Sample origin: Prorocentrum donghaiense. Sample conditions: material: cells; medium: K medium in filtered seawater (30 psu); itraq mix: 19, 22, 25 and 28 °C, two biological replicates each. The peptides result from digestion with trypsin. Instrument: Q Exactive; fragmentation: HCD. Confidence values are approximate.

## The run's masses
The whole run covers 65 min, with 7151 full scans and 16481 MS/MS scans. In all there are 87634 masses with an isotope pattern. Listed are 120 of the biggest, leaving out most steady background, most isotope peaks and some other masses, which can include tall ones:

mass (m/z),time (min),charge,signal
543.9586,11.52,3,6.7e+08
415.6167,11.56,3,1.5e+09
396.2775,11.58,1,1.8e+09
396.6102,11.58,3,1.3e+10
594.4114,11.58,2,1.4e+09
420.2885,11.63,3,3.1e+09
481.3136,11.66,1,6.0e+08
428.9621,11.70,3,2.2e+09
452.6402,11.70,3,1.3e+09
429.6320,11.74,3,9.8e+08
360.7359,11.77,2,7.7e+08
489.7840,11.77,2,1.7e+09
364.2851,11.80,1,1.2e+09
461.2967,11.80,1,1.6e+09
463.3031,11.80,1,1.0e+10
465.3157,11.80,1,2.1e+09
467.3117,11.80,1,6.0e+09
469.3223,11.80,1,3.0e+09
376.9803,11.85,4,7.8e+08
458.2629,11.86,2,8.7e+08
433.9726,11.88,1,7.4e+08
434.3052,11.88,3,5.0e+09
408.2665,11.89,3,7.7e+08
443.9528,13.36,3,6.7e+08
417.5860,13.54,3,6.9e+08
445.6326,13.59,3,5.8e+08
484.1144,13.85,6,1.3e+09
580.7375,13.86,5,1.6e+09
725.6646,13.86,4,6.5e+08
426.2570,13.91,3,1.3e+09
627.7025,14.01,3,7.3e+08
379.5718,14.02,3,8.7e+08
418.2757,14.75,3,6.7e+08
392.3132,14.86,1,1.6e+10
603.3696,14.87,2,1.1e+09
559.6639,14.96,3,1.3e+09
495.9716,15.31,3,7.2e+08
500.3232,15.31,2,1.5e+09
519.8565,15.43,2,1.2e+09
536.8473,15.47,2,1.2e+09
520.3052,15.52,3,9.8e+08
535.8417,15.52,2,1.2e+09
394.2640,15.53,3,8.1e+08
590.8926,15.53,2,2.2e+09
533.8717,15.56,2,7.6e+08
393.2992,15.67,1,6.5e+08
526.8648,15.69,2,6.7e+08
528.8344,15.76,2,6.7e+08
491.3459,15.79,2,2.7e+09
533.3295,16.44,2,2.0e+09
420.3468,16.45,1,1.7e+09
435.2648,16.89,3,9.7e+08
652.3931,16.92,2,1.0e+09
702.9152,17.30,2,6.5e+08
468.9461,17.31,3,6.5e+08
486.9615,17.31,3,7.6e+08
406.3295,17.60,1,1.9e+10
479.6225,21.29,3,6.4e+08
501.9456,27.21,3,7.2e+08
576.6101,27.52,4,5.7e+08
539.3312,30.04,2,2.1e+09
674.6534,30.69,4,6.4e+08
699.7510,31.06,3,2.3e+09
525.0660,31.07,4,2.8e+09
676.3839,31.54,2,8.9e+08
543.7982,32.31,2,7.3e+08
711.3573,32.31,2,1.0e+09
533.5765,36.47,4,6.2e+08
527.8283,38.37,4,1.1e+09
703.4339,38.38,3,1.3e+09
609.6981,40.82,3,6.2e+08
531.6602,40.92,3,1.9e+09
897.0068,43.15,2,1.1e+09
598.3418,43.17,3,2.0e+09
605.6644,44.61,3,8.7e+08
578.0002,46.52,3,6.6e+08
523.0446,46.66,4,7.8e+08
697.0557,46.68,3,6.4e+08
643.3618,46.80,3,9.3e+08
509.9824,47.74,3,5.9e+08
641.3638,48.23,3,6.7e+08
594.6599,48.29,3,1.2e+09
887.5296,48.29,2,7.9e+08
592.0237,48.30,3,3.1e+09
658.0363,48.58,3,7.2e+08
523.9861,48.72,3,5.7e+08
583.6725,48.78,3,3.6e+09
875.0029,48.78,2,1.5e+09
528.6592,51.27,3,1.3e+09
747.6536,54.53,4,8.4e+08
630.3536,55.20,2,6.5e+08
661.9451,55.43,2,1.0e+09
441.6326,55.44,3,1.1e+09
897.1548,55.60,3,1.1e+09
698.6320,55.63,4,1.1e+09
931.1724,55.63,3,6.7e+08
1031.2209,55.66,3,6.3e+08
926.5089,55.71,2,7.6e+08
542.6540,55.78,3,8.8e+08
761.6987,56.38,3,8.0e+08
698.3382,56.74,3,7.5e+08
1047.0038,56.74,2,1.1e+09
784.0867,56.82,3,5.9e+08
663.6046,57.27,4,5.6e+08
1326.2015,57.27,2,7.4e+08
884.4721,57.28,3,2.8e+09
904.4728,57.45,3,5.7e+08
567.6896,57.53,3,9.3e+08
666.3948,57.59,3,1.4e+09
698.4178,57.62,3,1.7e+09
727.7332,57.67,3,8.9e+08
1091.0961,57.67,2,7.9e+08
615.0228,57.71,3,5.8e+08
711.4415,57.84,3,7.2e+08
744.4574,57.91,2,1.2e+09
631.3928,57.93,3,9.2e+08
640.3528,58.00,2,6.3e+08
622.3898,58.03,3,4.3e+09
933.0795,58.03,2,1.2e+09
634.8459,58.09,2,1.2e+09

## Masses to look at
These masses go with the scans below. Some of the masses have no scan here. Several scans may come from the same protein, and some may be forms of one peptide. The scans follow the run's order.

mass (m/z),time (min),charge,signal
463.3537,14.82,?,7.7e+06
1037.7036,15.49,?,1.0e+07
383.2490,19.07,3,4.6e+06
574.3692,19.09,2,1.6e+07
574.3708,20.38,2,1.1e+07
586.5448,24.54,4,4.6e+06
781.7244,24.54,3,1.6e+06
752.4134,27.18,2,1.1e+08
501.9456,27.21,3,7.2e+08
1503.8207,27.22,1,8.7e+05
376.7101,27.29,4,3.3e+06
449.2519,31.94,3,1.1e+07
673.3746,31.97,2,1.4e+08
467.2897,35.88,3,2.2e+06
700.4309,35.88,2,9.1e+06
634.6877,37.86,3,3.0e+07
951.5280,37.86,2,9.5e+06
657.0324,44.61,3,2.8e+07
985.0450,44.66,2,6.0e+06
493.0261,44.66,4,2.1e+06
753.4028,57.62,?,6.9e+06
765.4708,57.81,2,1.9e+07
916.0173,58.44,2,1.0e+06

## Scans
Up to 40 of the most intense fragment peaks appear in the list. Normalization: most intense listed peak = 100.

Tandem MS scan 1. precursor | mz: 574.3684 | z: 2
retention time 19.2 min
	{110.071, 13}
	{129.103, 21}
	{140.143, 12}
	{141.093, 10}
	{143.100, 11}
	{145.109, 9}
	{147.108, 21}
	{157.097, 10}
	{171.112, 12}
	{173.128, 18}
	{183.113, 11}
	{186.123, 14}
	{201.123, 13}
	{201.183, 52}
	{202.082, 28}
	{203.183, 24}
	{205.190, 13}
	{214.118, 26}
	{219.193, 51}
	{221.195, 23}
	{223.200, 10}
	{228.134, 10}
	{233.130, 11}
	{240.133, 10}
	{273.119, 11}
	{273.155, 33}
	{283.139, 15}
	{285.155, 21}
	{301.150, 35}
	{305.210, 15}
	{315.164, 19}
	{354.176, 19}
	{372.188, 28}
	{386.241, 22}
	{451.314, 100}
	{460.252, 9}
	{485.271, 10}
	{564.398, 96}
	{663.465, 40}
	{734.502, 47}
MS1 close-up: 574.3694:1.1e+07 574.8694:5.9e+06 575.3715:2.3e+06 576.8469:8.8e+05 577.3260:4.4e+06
Fragment ions: 173.128: a2; 183.113: b2-H2O; 201.123: b2; 202.082: internal-SGG; 214.118: internal-GGV; 228.134: internal-GVA; 240.133: b3-H2O; 285.155: internal-GGVA; 301.150: internal-SGGV; 305.210: intact tag; 315.164: b4; 451.314: y1; 485.271: b6; 564.398: y2; 663.465: y3; 734.502: y4
Possible identities:
  LSGGVAVIK(itraq8) - 99%
Source protein: Uncharacterized protein (PCOR1329_LOCUS73944, A0ABN9XB22, Prorocentrum cordatum)

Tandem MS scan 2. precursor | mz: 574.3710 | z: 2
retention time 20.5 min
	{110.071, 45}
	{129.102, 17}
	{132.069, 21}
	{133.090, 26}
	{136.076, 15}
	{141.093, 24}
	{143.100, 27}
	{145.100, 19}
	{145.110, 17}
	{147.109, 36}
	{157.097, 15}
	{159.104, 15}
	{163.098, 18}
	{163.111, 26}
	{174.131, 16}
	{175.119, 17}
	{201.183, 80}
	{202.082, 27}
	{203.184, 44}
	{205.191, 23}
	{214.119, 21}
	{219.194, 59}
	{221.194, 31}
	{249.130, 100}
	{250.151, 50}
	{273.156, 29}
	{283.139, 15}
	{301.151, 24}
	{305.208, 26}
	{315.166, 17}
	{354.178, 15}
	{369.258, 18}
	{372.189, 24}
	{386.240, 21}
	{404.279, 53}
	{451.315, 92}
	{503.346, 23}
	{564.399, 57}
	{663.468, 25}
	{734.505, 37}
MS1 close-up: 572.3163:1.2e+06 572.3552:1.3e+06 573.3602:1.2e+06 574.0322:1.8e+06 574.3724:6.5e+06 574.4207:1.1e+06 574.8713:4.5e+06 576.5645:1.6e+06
The same precursor as scan 1. Recurring here: that scan's b4, y1, y2, y3 and y4.
Fragment ions: 315.166: b4; 451.315: y1; 564.399: y2; 663.468: y3; 734.505: y4
Possible identities:
  LSGGVAVIK(itraq8) - 99%
Source protein: Uncharacterized protein (PCOR1329_LOCUS73944, A0ABN9XB22, Prorocentrum cordatum)

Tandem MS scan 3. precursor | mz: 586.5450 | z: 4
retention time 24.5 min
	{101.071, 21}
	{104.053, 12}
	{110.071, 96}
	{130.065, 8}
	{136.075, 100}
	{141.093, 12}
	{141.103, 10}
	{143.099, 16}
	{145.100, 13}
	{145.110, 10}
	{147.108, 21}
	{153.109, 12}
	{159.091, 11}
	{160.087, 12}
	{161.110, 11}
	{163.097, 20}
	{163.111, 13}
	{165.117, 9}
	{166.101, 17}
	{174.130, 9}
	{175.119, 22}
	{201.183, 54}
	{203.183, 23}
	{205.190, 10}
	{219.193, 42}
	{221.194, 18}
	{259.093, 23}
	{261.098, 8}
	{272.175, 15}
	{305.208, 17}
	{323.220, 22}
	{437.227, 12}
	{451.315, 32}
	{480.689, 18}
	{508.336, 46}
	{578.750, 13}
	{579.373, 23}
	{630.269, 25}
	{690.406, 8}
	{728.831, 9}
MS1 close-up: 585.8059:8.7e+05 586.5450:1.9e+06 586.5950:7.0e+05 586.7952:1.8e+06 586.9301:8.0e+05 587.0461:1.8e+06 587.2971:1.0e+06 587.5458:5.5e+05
Fragment ions: 101.071: Imm-Q; 104.053: Imm-M; 110.071: Imm-H; 136.075: Imm-Y; 159.091: Imm-W; 272.175: a2; 305.208: intact tag; 437.227: b3; 451.315: y1; 508.336: y2; 579.373: y3; 630.269: b11²⁺; 690.406: y4-NH3
Possible identities:
  WLHGNPDHMGNITYQAGK(itraq8) - 90%
Source protein: Uncharacterized protein (PCOR1329_LOCUS34936, A0ABN9T368, Prorocentrum cordatum)

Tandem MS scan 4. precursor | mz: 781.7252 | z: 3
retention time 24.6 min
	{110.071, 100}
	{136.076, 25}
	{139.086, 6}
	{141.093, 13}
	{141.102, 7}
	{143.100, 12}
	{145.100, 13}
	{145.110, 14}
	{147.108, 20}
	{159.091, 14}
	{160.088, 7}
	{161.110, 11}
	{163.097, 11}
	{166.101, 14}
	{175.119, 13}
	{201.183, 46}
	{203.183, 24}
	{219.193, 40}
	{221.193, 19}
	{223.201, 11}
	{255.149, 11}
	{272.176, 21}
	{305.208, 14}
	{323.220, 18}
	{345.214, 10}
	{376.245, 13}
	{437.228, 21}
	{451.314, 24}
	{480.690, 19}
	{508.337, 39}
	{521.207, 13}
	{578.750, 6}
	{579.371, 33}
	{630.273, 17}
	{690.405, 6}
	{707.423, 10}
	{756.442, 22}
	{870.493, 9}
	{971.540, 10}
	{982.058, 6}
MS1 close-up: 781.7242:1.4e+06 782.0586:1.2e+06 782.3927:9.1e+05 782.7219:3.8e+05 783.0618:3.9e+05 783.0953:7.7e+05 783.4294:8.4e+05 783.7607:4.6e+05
Same neutral mass as scan 3, at another charge and at about the same time. Shared peaks include that scan's b3, b11²⁺, y1, y2 and y3.
Fragment ions: 110.071: Imm-H; 136.076: Imm-Y; 159.091: Imm-W; 272.176: a2; 437.228: b3; 451.314: y1; 508.337: y2; 579.371: y3; 630.273: b11²⁺; 690.405: y4-NH3; 707.423: y4; 870.493: y5; 971.540: y6
Possible identities:
  WLHGNPDHMGNITYQAGK(itraq8) - 90%
Source protein: Uncharacterized protein (PCOR1329_LOCUS34936, A0ABN9T368, Prorocentrum cordatum)

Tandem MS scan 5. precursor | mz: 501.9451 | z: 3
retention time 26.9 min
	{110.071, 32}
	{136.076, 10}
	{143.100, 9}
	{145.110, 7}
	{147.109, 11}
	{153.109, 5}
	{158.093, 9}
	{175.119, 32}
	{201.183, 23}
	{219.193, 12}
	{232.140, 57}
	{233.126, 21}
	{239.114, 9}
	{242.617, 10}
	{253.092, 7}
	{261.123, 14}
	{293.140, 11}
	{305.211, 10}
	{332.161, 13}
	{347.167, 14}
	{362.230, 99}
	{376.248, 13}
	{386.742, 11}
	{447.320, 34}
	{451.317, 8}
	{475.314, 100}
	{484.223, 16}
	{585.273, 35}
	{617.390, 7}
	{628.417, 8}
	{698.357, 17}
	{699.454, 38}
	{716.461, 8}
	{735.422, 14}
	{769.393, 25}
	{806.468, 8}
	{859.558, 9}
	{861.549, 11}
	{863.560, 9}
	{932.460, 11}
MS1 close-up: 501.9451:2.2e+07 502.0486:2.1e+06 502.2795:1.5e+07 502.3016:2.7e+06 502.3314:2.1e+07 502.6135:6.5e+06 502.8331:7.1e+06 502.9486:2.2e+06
Fragment ions: 110.071: Imm-H; 136.076: Imm-Y; 158.093: y1-NH3; 175.119: y1; 232.140: y2; 233.126: internal-PY-CO; 239.114: internal-TH; 242.617: y4²⁺; 253.092: internal-HD; 261.123: internal-PY; 293.140: y5²⁺; 305.211: intact tag; 332.161: internal-PYA; 347.167: y3; 362.230: b1; 447.320: a2; 475.314: b2; 484.223: y4; 585.273: y5; 698.357: y6; 769.393: y7; 806.468: b5; 932.460: y8
Possible identities:
  (itraq8)-GIPYAITHDGR - 99%
Source protein: 40S ribosomal protein S4 (PCOR1329_LOCUS21485, A0ABN9RRE6, Prorocentrum cordatum)

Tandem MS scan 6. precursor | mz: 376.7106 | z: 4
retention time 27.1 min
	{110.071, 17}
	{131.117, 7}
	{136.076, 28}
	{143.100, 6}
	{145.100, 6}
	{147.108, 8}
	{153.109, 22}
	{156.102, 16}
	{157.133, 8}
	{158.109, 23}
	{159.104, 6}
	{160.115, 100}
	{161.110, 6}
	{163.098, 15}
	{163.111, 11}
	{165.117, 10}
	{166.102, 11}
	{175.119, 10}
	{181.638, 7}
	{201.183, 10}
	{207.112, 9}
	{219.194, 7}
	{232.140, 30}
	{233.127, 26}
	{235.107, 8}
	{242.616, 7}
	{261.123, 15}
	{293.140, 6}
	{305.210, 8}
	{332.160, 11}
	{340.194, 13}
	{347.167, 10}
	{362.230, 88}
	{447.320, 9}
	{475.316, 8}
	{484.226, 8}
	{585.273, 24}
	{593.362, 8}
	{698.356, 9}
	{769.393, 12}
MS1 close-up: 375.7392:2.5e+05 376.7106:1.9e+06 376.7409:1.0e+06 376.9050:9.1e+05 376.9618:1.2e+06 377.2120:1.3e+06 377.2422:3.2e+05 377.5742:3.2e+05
The same neutral mass as scan 5, at another charge and at about the same time. Shared peaks include that scan's y2, y3, y4, y4²⁺, y5, y5²⁺, y6 and y7.
Fragment ions: 110.071: Imm-H; 136.076: Imm-Y; 175.119: y1; 207.112: internal-YA-CO; 232.140: y2; 233.127: internal-PY-CO; 235.107: internal-YA; 242.616: y4²⁺; 261.123: internal-PY; 293.140: y5²⁺; 305.210: intact tag; 332.160: internal-PYA; 347.167: y3; 362.230: b1; 447.320: a2; 475.316: b2; 484.226: y4; 585.273: y5; 698.356: y6; 769.393: y7
Possible identities:
  (itraq8)-GIPYAITHDGR - 99%
Source protein: 40S ribosomal protein S4 (PCOR1329_LOCUS21485, A0ABN9RRE6, Prorocentrum cordatum)

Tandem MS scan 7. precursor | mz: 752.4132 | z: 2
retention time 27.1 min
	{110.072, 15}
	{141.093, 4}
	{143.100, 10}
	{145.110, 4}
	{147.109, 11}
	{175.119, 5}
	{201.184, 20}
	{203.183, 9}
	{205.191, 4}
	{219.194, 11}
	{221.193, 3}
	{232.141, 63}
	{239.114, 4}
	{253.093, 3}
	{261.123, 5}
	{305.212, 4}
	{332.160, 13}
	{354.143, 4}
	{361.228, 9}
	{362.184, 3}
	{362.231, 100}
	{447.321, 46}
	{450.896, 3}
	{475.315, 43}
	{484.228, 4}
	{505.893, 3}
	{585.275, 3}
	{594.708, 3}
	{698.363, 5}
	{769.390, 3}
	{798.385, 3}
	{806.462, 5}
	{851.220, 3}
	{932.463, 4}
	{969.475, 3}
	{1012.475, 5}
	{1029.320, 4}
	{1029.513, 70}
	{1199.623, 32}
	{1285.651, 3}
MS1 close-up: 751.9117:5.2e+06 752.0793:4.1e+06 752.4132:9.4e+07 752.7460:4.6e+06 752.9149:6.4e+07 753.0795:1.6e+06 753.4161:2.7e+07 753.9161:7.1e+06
Same neutral mass as scan 6, at another charge and at about the same time. Shared peaks include that scan's b1, b2, y1, y2, y4, y5, y6 and y7.
Fragment ions: 110.072: Imm-H; 175.119: y1; 232.141: y2; 239.114: internal-TH; 253.093: internal-HD; 261.123: internal-PY; 305.212: intact tag; 332.160: internal-PYA; 354.143: internal-THD; 362.231: b1; 447.321: a2; 475.315: b2; 484.228: y4; 585.275: y5; 698.363: y6; 769.390: y7; 806.462: b5; 932.463: y8; 1012.475: y9-NH3; 1029.513: y9
Possible identities:
  (itraq8)-GIPYAITHDGR - 99%
Source protein: 40S ribosomal protein S4 (PCOR1329_LOCUS21485, A0ABN9RRE6, Prorocentrum cordatum)

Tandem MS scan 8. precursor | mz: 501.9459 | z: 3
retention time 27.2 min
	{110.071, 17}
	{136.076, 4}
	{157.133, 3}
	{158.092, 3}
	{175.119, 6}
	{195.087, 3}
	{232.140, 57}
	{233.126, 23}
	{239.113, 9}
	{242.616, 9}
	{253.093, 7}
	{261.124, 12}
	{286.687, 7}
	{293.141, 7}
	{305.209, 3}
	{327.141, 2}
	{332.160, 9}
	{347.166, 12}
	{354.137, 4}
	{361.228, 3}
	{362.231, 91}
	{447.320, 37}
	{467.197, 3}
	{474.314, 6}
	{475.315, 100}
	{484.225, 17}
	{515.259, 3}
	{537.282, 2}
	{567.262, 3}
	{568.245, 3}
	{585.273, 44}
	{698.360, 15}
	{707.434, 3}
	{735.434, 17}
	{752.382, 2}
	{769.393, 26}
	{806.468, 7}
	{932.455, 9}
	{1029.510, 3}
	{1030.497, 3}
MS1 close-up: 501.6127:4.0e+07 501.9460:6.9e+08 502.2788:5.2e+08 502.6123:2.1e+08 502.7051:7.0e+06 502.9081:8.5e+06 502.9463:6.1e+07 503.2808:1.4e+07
Same precursor as scan 5 and at about the same time. Recurring here: scan 5's y3, y4, y4²⁺, y5, y5²⁺, y6, y7 and y8.
Fragment ions: 110.071: Imm-H; 136.076: Imm-Y; 158.092: y1-NH3; 175.119: y1; 232.140: y2; 233.126: internal-PY-CO; 239.113: internal-TH; 242.616: y4²⁺; 253.093: internal-HD; 261.124: internal-PY; 293.141: y5²⁺; 332.160: internal-PYA; 347.166: y3; 362.231: b1; 447.320: a2; 467.197: y4-NH3; 475.315: b2; 484.225: y4; 515.259: y9²⁺; 567.262: y5-H2O; 568.245: y5-NH3; 585.273: y5; 698.360: y6; 707.434: a4; 735.434: b4; 769.393: y7; 806.468: b5; 932.455: y8; 1029.510: y9
Possible identities:
  (itraq8)-GIPYAITHDGR - 99%
Source protein: 40S ribosomal protein S4 (PCOR1329_LOCUS21485, A0ABN9RRE6, Prorocentrum cordatum)

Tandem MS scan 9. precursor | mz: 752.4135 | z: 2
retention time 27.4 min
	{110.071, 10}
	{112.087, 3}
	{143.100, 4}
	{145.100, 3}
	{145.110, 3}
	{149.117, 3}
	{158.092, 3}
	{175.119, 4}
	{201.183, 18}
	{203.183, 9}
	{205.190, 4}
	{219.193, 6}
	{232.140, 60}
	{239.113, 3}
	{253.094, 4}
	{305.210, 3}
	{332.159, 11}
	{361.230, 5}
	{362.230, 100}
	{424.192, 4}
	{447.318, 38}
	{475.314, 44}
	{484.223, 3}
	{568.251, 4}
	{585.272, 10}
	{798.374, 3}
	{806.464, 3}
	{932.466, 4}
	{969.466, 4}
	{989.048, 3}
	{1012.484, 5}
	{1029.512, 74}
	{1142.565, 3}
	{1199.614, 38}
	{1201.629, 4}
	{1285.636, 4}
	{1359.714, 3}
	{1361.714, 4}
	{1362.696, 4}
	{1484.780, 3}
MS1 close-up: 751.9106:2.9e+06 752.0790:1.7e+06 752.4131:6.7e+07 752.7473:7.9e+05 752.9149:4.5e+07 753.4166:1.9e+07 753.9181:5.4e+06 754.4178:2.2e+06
The same precursor as scan 7 and at about the same time. Shared peaks include that scan's b2, b5, y1, y2, y4, y5, y8 and y9.
Fragment ions: 110.071: Imm-H; 112.087: Imm-R-NH3; 158.092: y1-NH3; 175.119: y1; 232.140: y2; 239.113: internal-TH; 253.094: internal-HD; 305.210: intact tag; 332.159: internal-PYA; 362.230: b1; 447.318: a2; 475.314: b2; 484.223: y4; 568.251: y5-NH3; 585.272: y5; 806.464: b5; 932.466: y8; 1012.484: y9-NH3; 1029.512: y9
Possible identities:
  (itraq8)-GIPYAITHDGR - 99%
Source protein: 40S ribosomal protein S4 (PCOR1329_LOCUS21485, A0ABN9RRE6, Prorocentrum cordatum)

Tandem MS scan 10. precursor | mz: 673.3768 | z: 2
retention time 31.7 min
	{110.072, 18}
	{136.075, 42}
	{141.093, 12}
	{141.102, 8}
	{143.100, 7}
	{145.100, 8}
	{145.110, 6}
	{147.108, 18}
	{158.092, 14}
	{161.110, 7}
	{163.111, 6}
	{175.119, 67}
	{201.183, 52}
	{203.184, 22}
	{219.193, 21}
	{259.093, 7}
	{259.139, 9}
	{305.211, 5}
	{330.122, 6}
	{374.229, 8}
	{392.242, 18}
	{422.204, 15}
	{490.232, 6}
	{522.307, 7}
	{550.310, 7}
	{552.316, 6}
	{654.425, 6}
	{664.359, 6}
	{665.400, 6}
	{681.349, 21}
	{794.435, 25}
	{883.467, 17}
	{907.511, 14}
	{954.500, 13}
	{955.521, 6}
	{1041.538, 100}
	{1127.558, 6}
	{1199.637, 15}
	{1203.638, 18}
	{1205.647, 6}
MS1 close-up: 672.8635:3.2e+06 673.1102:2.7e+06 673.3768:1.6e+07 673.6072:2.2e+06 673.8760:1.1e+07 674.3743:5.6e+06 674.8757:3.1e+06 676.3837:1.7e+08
Fragment ions: 136.075: Imm-Y; 158.092: y1-NH3; 175.119: y1; 259.139: y2-NH3; 305.211: intact tag; 392.242: b1; 422.204: y3-NH3; 550.310: b3; 552.316: y4; 664.359: precursor-H2O²⁺; 665.400: y5; 681.349: b4; 794.435: b5; 883.467: y7; 907.511: b6; 954.500: y8
Possible identities:
  (itraq8)-SASMLIYTR - 99%
Source protein: 40S ribosomal protein S25 (PMIC02512_LOCUS2703, A0A7S2X4N9, Prorocentrum micans)

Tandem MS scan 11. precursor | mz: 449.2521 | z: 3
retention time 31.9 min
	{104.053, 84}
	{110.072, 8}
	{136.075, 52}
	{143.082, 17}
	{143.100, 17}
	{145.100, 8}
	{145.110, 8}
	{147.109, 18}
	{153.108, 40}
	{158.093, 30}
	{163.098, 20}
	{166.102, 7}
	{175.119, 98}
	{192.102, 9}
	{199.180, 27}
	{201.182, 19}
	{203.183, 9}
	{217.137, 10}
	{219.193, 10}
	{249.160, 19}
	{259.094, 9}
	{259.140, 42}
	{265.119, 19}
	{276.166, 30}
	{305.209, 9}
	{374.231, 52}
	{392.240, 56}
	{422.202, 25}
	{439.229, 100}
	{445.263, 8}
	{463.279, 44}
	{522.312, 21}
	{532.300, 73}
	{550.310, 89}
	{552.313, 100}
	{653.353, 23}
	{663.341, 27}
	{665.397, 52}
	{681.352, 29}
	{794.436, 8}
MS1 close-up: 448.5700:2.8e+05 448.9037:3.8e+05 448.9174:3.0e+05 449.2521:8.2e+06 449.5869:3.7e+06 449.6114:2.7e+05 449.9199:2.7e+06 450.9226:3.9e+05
Same neutral mass as scan 10, in a different charge state and at about the same time. Shared peaks include scan 10's b1, b3, b4, b5, y1, y4 and y5.
Fragment ions: 104.053: Imm-M; 136.075: Imm-Y; 158.093: y1-NH3; 175.119: y1; 259.140: y2-NH3; 265.119: internal-YT; 276.166: y2; 305.209: intact tag; 392.240: b1; 422.202: y3-NH3; 439.229: y3; 463.279: b2; 522.312: a3; 532.300: b3-H2O; 550.310: b3; 552.313: y4; 653.353: a4; 663.341: b4-H2O; 665.397: y5; 681.352: b4; 794.436: b5
Possible identities:
  (itraq8)-SASMLIYTR - 99%
Source protein: 40S ribosomal protein S25 (PMIC02512_LOCUS2703, A0A7S2X4N9, Prorocentrum micans)

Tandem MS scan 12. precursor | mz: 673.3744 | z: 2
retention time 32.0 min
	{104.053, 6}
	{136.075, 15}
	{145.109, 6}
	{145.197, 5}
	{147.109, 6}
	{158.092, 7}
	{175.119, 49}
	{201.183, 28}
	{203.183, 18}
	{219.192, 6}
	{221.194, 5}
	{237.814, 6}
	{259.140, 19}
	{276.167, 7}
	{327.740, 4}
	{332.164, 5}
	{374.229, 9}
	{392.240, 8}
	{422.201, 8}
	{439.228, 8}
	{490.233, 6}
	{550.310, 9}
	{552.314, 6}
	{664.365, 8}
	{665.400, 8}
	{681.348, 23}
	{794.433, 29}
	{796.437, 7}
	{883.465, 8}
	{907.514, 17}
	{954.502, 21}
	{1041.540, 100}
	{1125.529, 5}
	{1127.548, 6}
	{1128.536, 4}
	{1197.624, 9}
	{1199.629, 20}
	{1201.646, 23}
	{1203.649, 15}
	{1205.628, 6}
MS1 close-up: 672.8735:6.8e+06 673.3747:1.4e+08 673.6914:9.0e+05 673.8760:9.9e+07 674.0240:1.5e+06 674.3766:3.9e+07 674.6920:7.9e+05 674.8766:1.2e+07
The same neutral mass as scan 11, at another charge and at about the same time. The peaks in common include scan 11's b3, b4, b5, y1, y2, y3, y4 and y5.
Fragment ions: 104.053: Imm-M; 136.075: Imm-Y; 158.092: y1-NH3; 175.119: y1; 259.140: y2-NH3; 276.167: y2; 332.164: internal-SML; 392.240: b1; 422.201: y3-NH3; 439.228: y3; 550.310: b3; 552.314: y4; 664.365: precursor-H2O²⁺; 665.400: y5; 681.348: b4; 794.433: b5; 796.437: y6; 883.465: y7; 907.514: b6; 954.502: y8
Possible identities:
  (itraq8)-SASMLIYTR - 99%
Source protein: 40S ribosomal protein S25 (PMIC02512_LOCUS2703, A0A7S2X4N9, Prorocentrum micans)

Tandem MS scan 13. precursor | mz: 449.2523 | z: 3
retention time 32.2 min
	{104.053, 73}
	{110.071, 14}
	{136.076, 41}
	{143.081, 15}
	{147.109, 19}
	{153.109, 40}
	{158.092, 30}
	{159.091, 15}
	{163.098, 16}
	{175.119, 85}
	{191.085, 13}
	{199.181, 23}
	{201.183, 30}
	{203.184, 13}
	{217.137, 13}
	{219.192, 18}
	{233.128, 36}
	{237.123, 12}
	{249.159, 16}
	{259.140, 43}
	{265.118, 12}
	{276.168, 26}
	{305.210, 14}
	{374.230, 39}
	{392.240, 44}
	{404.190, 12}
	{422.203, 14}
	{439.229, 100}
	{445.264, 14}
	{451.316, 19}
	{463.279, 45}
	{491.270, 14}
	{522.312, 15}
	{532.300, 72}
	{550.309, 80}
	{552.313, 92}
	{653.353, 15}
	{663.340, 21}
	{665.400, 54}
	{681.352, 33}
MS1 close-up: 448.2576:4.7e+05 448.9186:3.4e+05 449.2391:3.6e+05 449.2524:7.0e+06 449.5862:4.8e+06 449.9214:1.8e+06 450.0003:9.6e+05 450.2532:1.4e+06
Same precursor as scan 11 and at about the same time. Recurring here: that scan's b2, b3, b4, y1, y2, y3, y4 and y5.
Fragment ions: 104.053: Imm-M; 136.076: Imm-Y; 158.092: y1-NH3; 175.119: y1; 237.123: internal-YT-CO; 259.140: y2-NH3; 265.118: internal-YT; 276.168: y2; 305.210: intact tag; 392.240: b1; 422.203: y3-NH3; 439.229: y3; 445.264: b2-H2O; 463.279: b2; 522.312: a3; 532.300: b3-H2O; 550.309: b3; 552.313: y4; 663.340: b4-H2O; 665.400: y5; 681.352: b4
Possible identities:
  (itraq8)-SASMLIYTR - 99%
Source protein: 40S ribosomal protein S25 (PMIC02512_LOCUS2703, A0A7S2X4N9, Prorocentrum micans)

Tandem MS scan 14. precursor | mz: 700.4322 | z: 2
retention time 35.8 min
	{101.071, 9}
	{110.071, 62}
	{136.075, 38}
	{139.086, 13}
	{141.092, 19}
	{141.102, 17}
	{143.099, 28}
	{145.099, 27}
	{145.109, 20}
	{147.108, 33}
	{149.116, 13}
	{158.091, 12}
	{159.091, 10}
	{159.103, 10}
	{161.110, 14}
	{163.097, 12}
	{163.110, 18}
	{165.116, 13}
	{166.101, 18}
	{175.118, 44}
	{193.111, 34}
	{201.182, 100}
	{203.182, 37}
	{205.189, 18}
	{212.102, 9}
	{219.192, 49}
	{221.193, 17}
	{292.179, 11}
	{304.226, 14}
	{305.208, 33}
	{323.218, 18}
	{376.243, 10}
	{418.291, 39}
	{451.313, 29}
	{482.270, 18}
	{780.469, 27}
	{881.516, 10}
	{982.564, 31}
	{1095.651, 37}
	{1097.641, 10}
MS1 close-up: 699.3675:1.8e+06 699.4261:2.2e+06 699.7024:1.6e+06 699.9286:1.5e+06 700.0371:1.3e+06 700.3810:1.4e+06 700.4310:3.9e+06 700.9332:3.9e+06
Fragment ions: 158.091: y1-NH3; 175.118: y1; 418.291: b1; 482.270: y4-NH3; 780.469: y7; 881.516: y8; 982.564: y9
Possible identities:
  (itraq8)-LTTPIAPNLR - 90%
Source protein: R3H domain-containing protein (PCOR1329_LOCUS36106, A0ABN9T6Q2, Prorocentrum cordatum)

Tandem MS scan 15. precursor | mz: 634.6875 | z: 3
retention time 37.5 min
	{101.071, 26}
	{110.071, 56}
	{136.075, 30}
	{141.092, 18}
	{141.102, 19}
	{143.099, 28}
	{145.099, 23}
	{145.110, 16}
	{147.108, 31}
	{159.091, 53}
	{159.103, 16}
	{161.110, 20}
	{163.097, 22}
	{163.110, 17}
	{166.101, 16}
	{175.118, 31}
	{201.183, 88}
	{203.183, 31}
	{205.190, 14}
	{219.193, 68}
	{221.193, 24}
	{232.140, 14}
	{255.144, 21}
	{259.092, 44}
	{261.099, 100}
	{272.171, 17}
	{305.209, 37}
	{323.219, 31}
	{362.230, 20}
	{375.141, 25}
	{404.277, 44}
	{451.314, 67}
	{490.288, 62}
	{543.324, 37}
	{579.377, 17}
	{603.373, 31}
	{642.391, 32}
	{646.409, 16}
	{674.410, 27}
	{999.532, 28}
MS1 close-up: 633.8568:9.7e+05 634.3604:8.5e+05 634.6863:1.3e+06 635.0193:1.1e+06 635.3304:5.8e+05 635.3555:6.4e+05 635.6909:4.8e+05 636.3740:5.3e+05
Fragment ions: 101.071: Imm-Q; 159.091: Imm-W; 175.118: y1; 255.144: y2-NH3; 272.171: y2; 305.209: intact tag; 362.230: b1; 490.288: b2; 543.324: y5; 603.373: b3; 642.391: y6; 674.410: b4; 999.532: y10
Possible identities:
  (itraq8)-GQLATQGGGWVTVAPR - 99%
Source protein: Uncharacterized protein (PCOR1329_LOCUS34936, A0ABN9T368, Prorocentrum cordatum)

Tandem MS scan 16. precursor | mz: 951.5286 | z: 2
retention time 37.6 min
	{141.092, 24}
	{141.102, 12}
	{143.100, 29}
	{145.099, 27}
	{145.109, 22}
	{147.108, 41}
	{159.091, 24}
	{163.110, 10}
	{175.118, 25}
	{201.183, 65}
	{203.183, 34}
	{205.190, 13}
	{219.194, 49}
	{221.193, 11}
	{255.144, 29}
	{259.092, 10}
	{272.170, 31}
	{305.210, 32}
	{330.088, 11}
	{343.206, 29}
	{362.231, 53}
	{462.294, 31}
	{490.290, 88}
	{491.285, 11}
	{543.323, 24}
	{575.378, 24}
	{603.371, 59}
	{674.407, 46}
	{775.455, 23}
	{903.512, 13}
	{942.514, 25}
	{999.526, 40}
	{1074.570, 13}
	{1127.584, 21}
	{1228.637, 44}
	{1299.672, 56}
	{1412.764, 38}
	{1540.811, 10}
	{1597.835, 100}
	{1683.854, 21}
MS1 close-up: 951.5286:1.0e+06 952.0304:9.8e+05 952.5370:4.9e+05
The same neutral mass as scan 15, at another charge and at about the same time. The peaks in common include scan 15's b1, b2, b3, b4, y1, y2, y5 and y10.
Fragment ions: 159.091: Imm-W; 175.118: y1; 255.144: y2-NH3; 272.170: y2; 305.210: intact tag; 343.206: y3; 362.231: b1; 462.294: a2; 490.290: b2; 543.323: y5; 575.378: a3; 603.371: b3; 674.407: b4; 775.455: b5; 903.512: b6; 942.514: y9; 999.526: y10; 1074.570: b9; 1127.584: y11; 1228.637: y12; 1299.672: y13; 1412.764: y14; 1540.811: y15
Possible identities:
  (itraq8)-GQLATQGGGWVTVAPR - 99%
Source protein: Uncharacterized protein (PCOR1329_LOCUS34936, A0ABN9T368, Prorocentrum cordatum)

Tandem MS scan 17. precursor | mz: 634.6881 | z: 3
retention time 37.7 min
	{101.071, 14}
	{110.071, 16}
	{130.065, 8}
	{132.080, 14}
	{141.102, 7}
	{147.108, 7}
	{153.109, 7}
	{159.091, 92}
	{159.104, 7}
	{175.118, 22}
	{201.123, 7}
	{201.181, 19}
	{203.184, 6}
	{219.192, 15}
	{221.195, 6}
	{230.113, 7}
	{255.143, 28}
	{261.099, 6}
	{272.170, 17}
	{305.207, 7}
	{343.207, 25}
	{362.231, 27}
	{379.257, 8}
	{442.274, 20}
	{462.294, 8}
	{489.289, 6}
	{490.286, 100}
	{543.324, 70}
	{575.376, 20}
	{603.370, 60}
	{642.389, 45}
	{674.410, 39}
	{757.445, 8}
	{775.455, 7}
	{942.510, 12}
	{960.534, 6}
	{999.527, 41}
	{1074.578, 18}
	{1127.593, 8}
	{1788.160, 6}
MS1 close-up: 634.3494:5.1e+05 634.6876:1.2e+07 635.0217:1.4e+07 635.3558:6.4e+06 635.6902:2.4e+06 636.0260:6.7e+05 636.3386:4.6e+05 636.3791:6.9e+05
Same neutral mass as scan 16, in a different charge state and at about the same time. Shared peaks include that scan's b9, y1, y2, y3, y5, y9, y10 and y11.
Fragment ions: 101.071: Imm-Q; 159.091: Imm-W; 175.118: y1; 201.123: internal-VT; 230.113: internal-TQ; 255.143: y2-NH3; 272.170: y2; 343.207: y3; 362.231: b1; 442.274: y4; 462.294: a2; 490.286: b2; 543.324: y5; 575.376: a3; 603.370: b3; 642.389: y6; 674.410: b4; 757.445: b5-H2O; 775.455: b5; 942.510: y9; 960.534: b7; 999.527: y10; 1074.578: b9; 1127.593: y11
Possible identities:
  (itraq8)-GQLATQGGGWVTVAPR - 99%
Source protein: Uncharacterized protein (PCOR1329_LOCUS34936, A0ABN9T368, Prorocentrum cordatum)

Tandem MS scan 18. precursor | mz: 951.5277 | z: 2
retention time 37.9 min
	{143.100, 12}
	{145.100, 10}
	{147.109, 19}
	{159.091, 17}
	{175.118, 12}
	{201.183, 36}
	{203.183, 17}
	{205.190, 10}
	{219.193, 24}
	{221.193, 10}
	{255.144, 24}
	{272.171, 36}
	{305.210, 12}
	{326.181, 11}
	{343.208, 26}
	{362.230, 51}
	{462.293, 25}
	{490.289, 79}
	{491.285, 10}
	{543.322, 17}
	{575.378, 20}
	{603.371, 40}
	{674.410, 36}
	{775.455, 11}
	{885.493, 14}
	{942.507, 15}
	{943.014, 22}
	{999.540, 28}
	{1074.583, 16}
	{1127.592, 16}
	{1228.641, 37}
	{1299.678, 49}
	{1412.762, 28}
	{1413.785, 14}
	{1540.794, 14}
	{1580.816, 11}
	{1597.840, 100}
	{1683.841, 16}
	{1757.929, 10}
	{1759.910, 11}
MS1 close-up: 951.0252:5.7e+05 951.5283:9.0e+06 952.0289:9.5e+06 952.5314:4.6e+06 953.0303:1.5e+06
The same neutral mass as scan 15, in a different charge state and at about the same time. The peaks in common include that scan's b1, b2, b3, b4, y1, y2, y5 and y10.
Fragment ions: 159.091: Imm-W; 175.118: y1; 255.144: y2-NH3; 272.171: y2; 305.210: intact tag; 326.181: y3-NH3; 343.208: y3; 362.230: b1; 462.293: a2; 490.289: b2; 543.322: y5; 575.378: a3; 603.371: b3; 674.410: b4; 775.455: b5; 885.493: y8; 942.507: y9; 943.014: precursor-NH3²⁺; 999.540: y10; 1074.583: b9; 1127.592: y11; 1228.641: y12; 1299.678: y13; 1412.762: y14; 1540.794: y15
Possible identities:
  (itraq8)-GQLATQGGGWVTVAPR - 99%
Source protein: Uncharacterized protein (PCOR1329_LOCUS34936, A0ABN9T368, Prorocentrum cordatum)

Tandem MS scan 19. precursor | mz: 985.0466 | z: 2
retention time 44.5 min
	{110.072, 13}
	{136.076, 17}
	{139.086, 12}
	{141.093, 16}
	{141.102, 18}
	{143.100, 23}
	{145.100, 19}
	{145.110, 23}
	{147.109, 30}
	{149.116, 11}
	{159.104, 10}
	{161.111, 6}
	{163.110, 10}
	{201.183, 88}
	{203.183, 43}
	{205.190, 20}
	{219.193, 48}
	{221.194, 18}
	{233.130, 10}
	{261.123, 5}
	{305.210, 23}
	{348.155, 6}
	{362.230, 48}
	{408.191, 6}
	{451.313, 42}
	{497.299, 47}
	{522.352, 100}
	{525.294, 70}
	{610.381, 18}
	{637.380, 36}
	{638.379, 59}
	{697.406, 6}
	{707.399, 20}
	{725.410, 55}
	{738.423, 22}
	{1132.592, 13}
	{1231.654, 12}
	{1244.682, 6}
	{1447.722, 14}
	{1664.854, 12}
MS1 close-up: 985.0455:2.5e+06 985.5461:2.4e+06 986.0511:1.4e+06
Fragment ions: 136.076: Imm-Y; 261.123: internal-PY; 305.210: intact tag; 348.155: internal-SPY; 362.230: b1; 408.191: internal-PYF; 451.313: y1; 497.299: a2; 522.352: y2; 525.294: b2; 610.381: a3; 637.380: y3; 638.379: b3; 707.399: b4-H2O; 725.410: b4; 738.423: y4; 1132.592: b7; 1231.654: b8; 1244.682: y8; 1447.722: b10
Possible identities:
  (itraq8)-GYISPYFVTN(deam)AK(itraq8) - 99%
Source protein: Uncharacterized protein (PCOR1329_LOCUS73944, A0ABN9XB22, Prorocentrum cordatum)

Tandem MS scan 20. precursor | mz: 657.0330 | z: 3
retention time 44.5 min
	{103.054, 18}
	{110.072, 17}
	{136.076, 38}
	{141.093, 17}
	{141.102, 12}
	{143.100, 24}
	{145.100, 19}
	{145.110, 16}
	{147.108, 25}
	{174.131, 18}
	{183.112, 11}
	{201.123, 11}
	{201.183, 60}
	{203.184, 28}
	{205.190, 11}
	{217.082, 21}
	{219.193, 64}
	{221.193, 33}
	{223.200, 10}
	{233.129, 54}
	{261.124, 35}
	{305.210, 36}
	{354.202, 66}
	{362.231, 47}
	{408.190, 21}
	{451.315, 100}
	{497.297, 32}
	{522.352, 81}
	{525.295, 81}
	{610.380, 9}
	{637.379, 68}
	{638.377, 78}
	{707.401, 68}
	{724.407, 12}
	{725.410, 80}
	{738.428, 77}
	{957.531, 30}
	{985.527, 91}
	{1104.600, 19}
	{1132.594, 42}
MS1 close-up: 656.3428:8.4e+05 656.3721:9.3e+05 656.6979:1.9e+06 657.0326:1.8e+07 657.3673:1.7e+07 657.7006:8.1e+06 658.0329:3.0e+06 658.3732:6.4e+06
Same neutral mass as scan 19, at another charge and at about the same time. The peaks in common include scan 19's b2, b3, b4, b7, y1, y2, y3 and y4.
Fragment ions: 136.076: Imm-Y; 183.112: internal-IS-H2O; 201.123: internal-IS; 217.082: internal-TN(deam); 233.129: internal-PY-CO; 261.124: internal-PY; 305.210: intact tag; 362.231: b1; 408.190: internal-PYF; 451.315: y1; 497.297: a2; 522.352: y2; 525.295: b2; 610.380: a3; 637.379: y3; 638.377: b3; 707.401: b4-H2O; 725.410: b4; 738.428: y4; 957.531: a6; 985.527: b6; 1104.600: a7; 1132.594: b7
Possible identities:
  (itraq8)-GYISPYFVTN(deam)AK(itraq8) - 99%
Source protein: Uncharacterized protein (PCOR1329_LOCUS73944, A0ABN9XB22, Prorocentrum cordatum)

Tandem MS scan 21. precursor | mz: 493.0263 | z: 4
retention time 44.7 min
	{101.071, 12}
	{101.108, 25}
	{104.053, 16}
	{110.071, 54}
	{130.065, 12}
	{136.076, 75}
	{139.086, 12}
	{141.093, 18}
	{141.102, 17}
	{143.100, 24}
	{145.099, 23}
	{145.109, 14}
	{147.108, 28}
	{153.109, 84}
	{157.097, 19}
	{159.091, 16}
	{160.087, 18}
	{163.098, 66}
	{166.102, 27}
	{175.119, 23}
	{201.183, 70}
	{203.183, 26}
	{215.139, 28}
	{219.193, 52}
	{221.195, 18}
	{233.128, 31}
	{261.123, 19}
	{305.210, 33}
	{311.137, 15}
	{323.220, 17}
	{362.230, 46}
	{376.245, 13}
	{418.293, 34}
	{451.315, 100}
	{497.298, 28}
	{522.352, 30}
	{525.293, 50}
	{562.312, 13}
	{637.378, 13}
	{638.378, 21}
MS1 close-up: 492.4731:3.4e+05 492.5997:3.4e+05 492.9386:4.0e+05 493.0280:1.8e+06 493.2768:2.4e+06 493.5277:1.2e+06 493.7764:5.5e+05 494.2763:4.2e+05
Fragment ions: 136.076: Imm-Y; 305.210: intact tag; 362.230: b1; 451.315: y1; 497.298: a2; 522.352: y2; 525.293: b2; 637.378: y3; 638.378: b3
Possible identities:
  (itraq8)-GYISPYFVTN(deam)AK(itraq8) - 25%
  other - 75%
Source protein: Uncharacterized protein (PCOR1329_LOCUS73944, A0ABN9XB22, Prorocentrum cordatum), if the peptide is right

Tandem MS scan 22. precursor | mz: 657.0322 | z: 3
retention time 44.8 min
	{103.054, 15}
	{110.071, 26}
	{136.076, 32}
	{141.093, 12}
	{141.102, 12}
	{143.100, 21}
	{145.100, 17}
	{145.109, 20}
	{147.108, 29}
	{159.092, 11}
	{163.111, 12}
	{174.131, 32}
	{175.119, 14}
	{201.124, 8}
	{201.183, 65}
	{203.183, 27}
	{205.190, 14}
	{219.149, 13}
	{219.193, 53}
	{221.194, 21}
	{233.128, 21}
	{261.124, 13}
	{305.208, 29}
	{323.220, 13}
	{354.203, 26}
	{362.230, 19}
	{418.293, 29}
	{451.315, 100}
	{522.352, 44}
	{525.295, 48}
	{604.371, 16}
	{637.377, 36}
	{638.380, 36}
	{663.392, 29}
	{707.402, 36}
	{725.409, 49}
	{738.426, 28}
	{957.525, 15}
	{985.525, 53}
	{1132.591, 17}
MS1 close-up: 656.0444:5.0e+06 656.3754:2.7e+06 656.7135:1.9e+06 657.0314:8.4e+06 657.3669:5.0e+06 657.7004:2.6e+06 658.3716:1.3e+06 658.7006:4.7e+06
The same precursor as scan 20 and at about the same time. Shared peaks include scan 20's b3, b4, b6, b7, y1, y2, y3 and y4.
Fragment ions: 136.076: Imm-Y; 201.124: internal-IS; 233.128: internal-PY-CO; 261.124: internal-PY; 305.208: intact tag; 362.230: b1; 451.315: y1; 522.352: y2; 525.295: b2; 637.377: y3; 638.380: b3; 707.402: b4-H2O; 725.409: b4; 738.426: y4; 957.525: a6; 985.525: b6; 1132.591: b7
Possible identities:
  (itraq8)-GYISPYFVTN(deam)AK(itraq8) - 99%
Source protein: Uncharacterized protein (PCOR1329_LOCUS73944, A0ABN9XB22, Prorocentrum cordatum)

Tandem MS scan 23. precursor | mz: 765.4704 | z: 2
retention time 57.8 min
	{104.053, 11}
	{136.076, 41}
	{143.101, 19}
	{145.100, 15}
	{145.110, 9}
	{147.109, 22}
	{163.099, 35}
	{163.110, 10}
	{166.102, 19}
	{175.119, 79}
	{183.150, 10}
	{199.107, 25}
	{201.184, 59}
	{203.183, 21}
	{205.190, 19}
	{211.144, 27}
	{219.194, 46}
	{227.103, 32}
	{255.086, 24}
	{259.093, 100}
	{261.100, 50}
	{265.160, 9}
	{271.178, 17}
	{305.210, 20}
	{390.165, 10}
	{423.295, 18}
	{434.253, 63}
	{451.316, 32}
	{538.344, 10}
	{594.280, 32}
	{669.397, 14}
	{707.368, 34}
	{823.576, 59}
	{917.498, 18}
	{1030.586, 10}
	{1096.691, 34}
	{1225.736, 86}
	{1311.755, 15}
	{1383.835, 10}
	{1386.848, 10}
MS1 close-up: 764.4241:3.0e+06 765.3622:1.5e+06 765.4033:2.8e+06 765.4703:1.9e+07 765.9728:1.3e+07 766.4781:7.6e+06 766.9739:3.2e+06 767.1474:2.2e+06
Fragment ions: 175.119: y1; 271.178: y2-NH3; 305.210: intact tag; 423.295: internal-PLIV; 434.253: b1; 594.280: b2; 707.368: b3; 823.576: y7; 917.498: b5; 1030.586: b6; 1096.691: y9
Possible identities:
  (itraq8)-EC(cam)LPLIVLLR - 99%
Source protein: 40S ribosomal protein S4 (PCOR1329_LOCUS21485, A0ABN9RRE6, Prorocentrum cordatum)

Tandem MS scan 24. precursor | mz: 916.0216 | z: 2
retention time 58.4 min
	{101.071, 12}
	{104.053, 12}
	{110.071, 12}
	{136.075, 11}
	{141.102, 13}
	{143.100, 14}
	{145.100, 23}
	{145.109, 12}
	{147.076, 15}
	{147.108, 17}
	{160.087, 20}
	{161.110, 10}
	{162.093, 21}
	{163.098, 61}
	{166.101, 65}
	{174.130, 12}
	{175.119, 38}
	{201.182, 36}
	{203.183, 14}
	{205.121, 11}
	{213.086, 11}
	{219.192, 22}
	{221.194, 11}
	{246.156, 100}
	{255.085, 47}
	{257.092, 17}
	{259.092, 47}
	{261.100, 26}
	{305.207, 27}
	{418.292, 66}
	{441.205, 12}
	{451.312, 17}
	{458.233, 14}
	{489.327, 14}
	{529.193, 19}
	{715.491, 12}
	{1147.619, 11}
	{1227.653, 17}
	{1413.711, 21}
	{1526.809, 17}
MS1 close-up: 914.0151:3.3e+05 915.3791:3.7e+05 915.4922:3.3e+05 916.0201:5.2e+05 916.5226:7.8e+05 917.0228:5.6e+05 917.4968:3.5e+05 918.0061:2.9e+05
Fragment ions: 175.119: y1; 246.156: y2; 418.292: b1; 441.205: y4-NH3; 458.233: y4; 1147.619: b7; 1227.653: y11; 1413.711: y12
Possible identities:
  (itraq8)-LWTALEEIIPDAR - 90%
Source protein: Amine oxidase domain-containing protein (PCOR1329_LOCUS81397, A0ABN9Y3U4, Prorocentrum cordatum)

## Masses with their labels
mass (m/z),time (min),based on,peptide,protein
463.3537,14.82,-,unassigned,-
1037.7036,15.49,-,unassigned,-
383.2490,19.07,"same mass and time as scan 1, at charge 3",LSGGVAVIK(itraq8),Uncharacterized protein (A0ABN9XB22)
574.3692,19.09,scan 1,LSGGVAVIK(itraq8),Uncharacterized protein (A0ABN9XB22)
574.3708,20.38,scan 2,LSGGVAVIK(itraq8),Uncharacterized protein (A0ABN9XB22)
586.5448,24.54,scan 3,WLHGNPDHMGNITYQAGK(itraq8),Uncharacterized protein (A0ABN9T368)
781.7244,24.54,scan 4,WLHGNPDHMGNITYQAGK(itraq8),Uncharacterized protein (A0ABN9T368)
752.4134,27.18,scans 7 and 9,(itraq8)-GIPYAITHDGR,40S ribosomal protein S4 (A0ABN9RRE6)
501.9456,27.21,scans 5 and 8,(itraq8)-GIPYAITHDGR,40S ribosomal protein S4 (A0ABN9RRE6)
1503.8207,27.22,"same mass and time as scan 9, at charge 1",(itraq8)-GIPYAITHDGR,40S ribosomal protein S4 (A0ABN9RRE6)
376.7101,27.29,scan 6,(itraq8)-GIPYAITHDGR,40S ribosomal protein S4 (A0ABN9RRE6)
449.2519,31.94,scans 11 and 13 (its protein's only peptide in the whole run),(itraq8)-SASMLIYTR,40S ribosomal protein S25 (A0A7S2X4N9) (rests on one peptide)
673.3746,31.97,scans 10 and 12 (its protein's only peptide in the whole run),(itraq8)-SASMLIYTR,40S ribosomal protein S25 (A0A7S2X4N9) (rests on one peptide)
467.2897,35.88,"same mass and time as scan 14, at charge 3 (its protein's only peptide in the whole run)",(itraq8)-LTTPIAPNLR,R3H domain-containing protein (A0ABN9T6Q2) (rests on one peptide)
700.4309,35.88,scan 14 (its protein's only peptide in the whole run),(itraq8)-LTTPIAPNLR,R3H domain-containing protein (A0ABN9T6Q2) (rests on one peptide)
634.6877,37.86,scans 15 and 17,(itraq8)-GQLATQGGGWVTVAPR,Uncharacterized protein (A0ABN9T368)
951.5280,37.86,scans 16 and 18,(itraq8)-GQLATQGGGWVTVAPR,Uncharacterized protein (A0ABN9T368)
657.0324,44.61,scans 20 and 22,(itraq8)-GYISPYFVTN(deam)AK(itraq8),Uncharacterized protein (A0ABN9XB22)
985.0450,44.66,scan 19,(itraq8)-GYISPYFVTN(deam)AK(itraq8),Uncharacterized protein (A0ABN9XB22)
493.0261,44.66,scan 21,(itraq8)-GYISPYFVTN(deam)AK(itraq8) (only a guess),"Uncharacterized protein (A0ABN9XB22), if the peptide is right"
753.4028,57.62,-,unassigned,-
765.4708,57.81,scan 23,(itraq8)-EC(cam)LPLIVLLR,40S ribosomal protein S4 (A0ABN9RRE6)
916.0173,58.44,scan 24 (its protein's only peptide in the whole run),(itraq8)-LWTALEEIIPDAR,Amine oxidase domain-containing protein (A0ABN9Y3U4) (rests on one peptide)

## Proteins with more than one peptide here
- Scans 1, 2, 19, 20 and 22: 2 peptides of Uncharacterized protein (PCOR1329_LOCUS73944, A0ABN9XB22, Prorocentrum cordatum). These scans cover residues 226-237 and 400-408 of its 497 residues. Scan 21 may belong here too.
- Scans 3, 4, 15, 16, 17 and 18: 2 peptides of Uncharacterized protein (PCOR1329_LOCUS34936, A0ABN9T368, Prorocentrum cordatum). These scans cover residues 174-191 and 366-381 of its 802 residues.
- Scans 5, 6, 7, 8, 9 and 23: 2 peptides of 40S ribosomal protein S4 (PCOR1329_LOCUS21485, A0ABN9RRE6, Prorocentrum cordatum). These scans cover residues 40-49 and 135-145 of its 258 residues.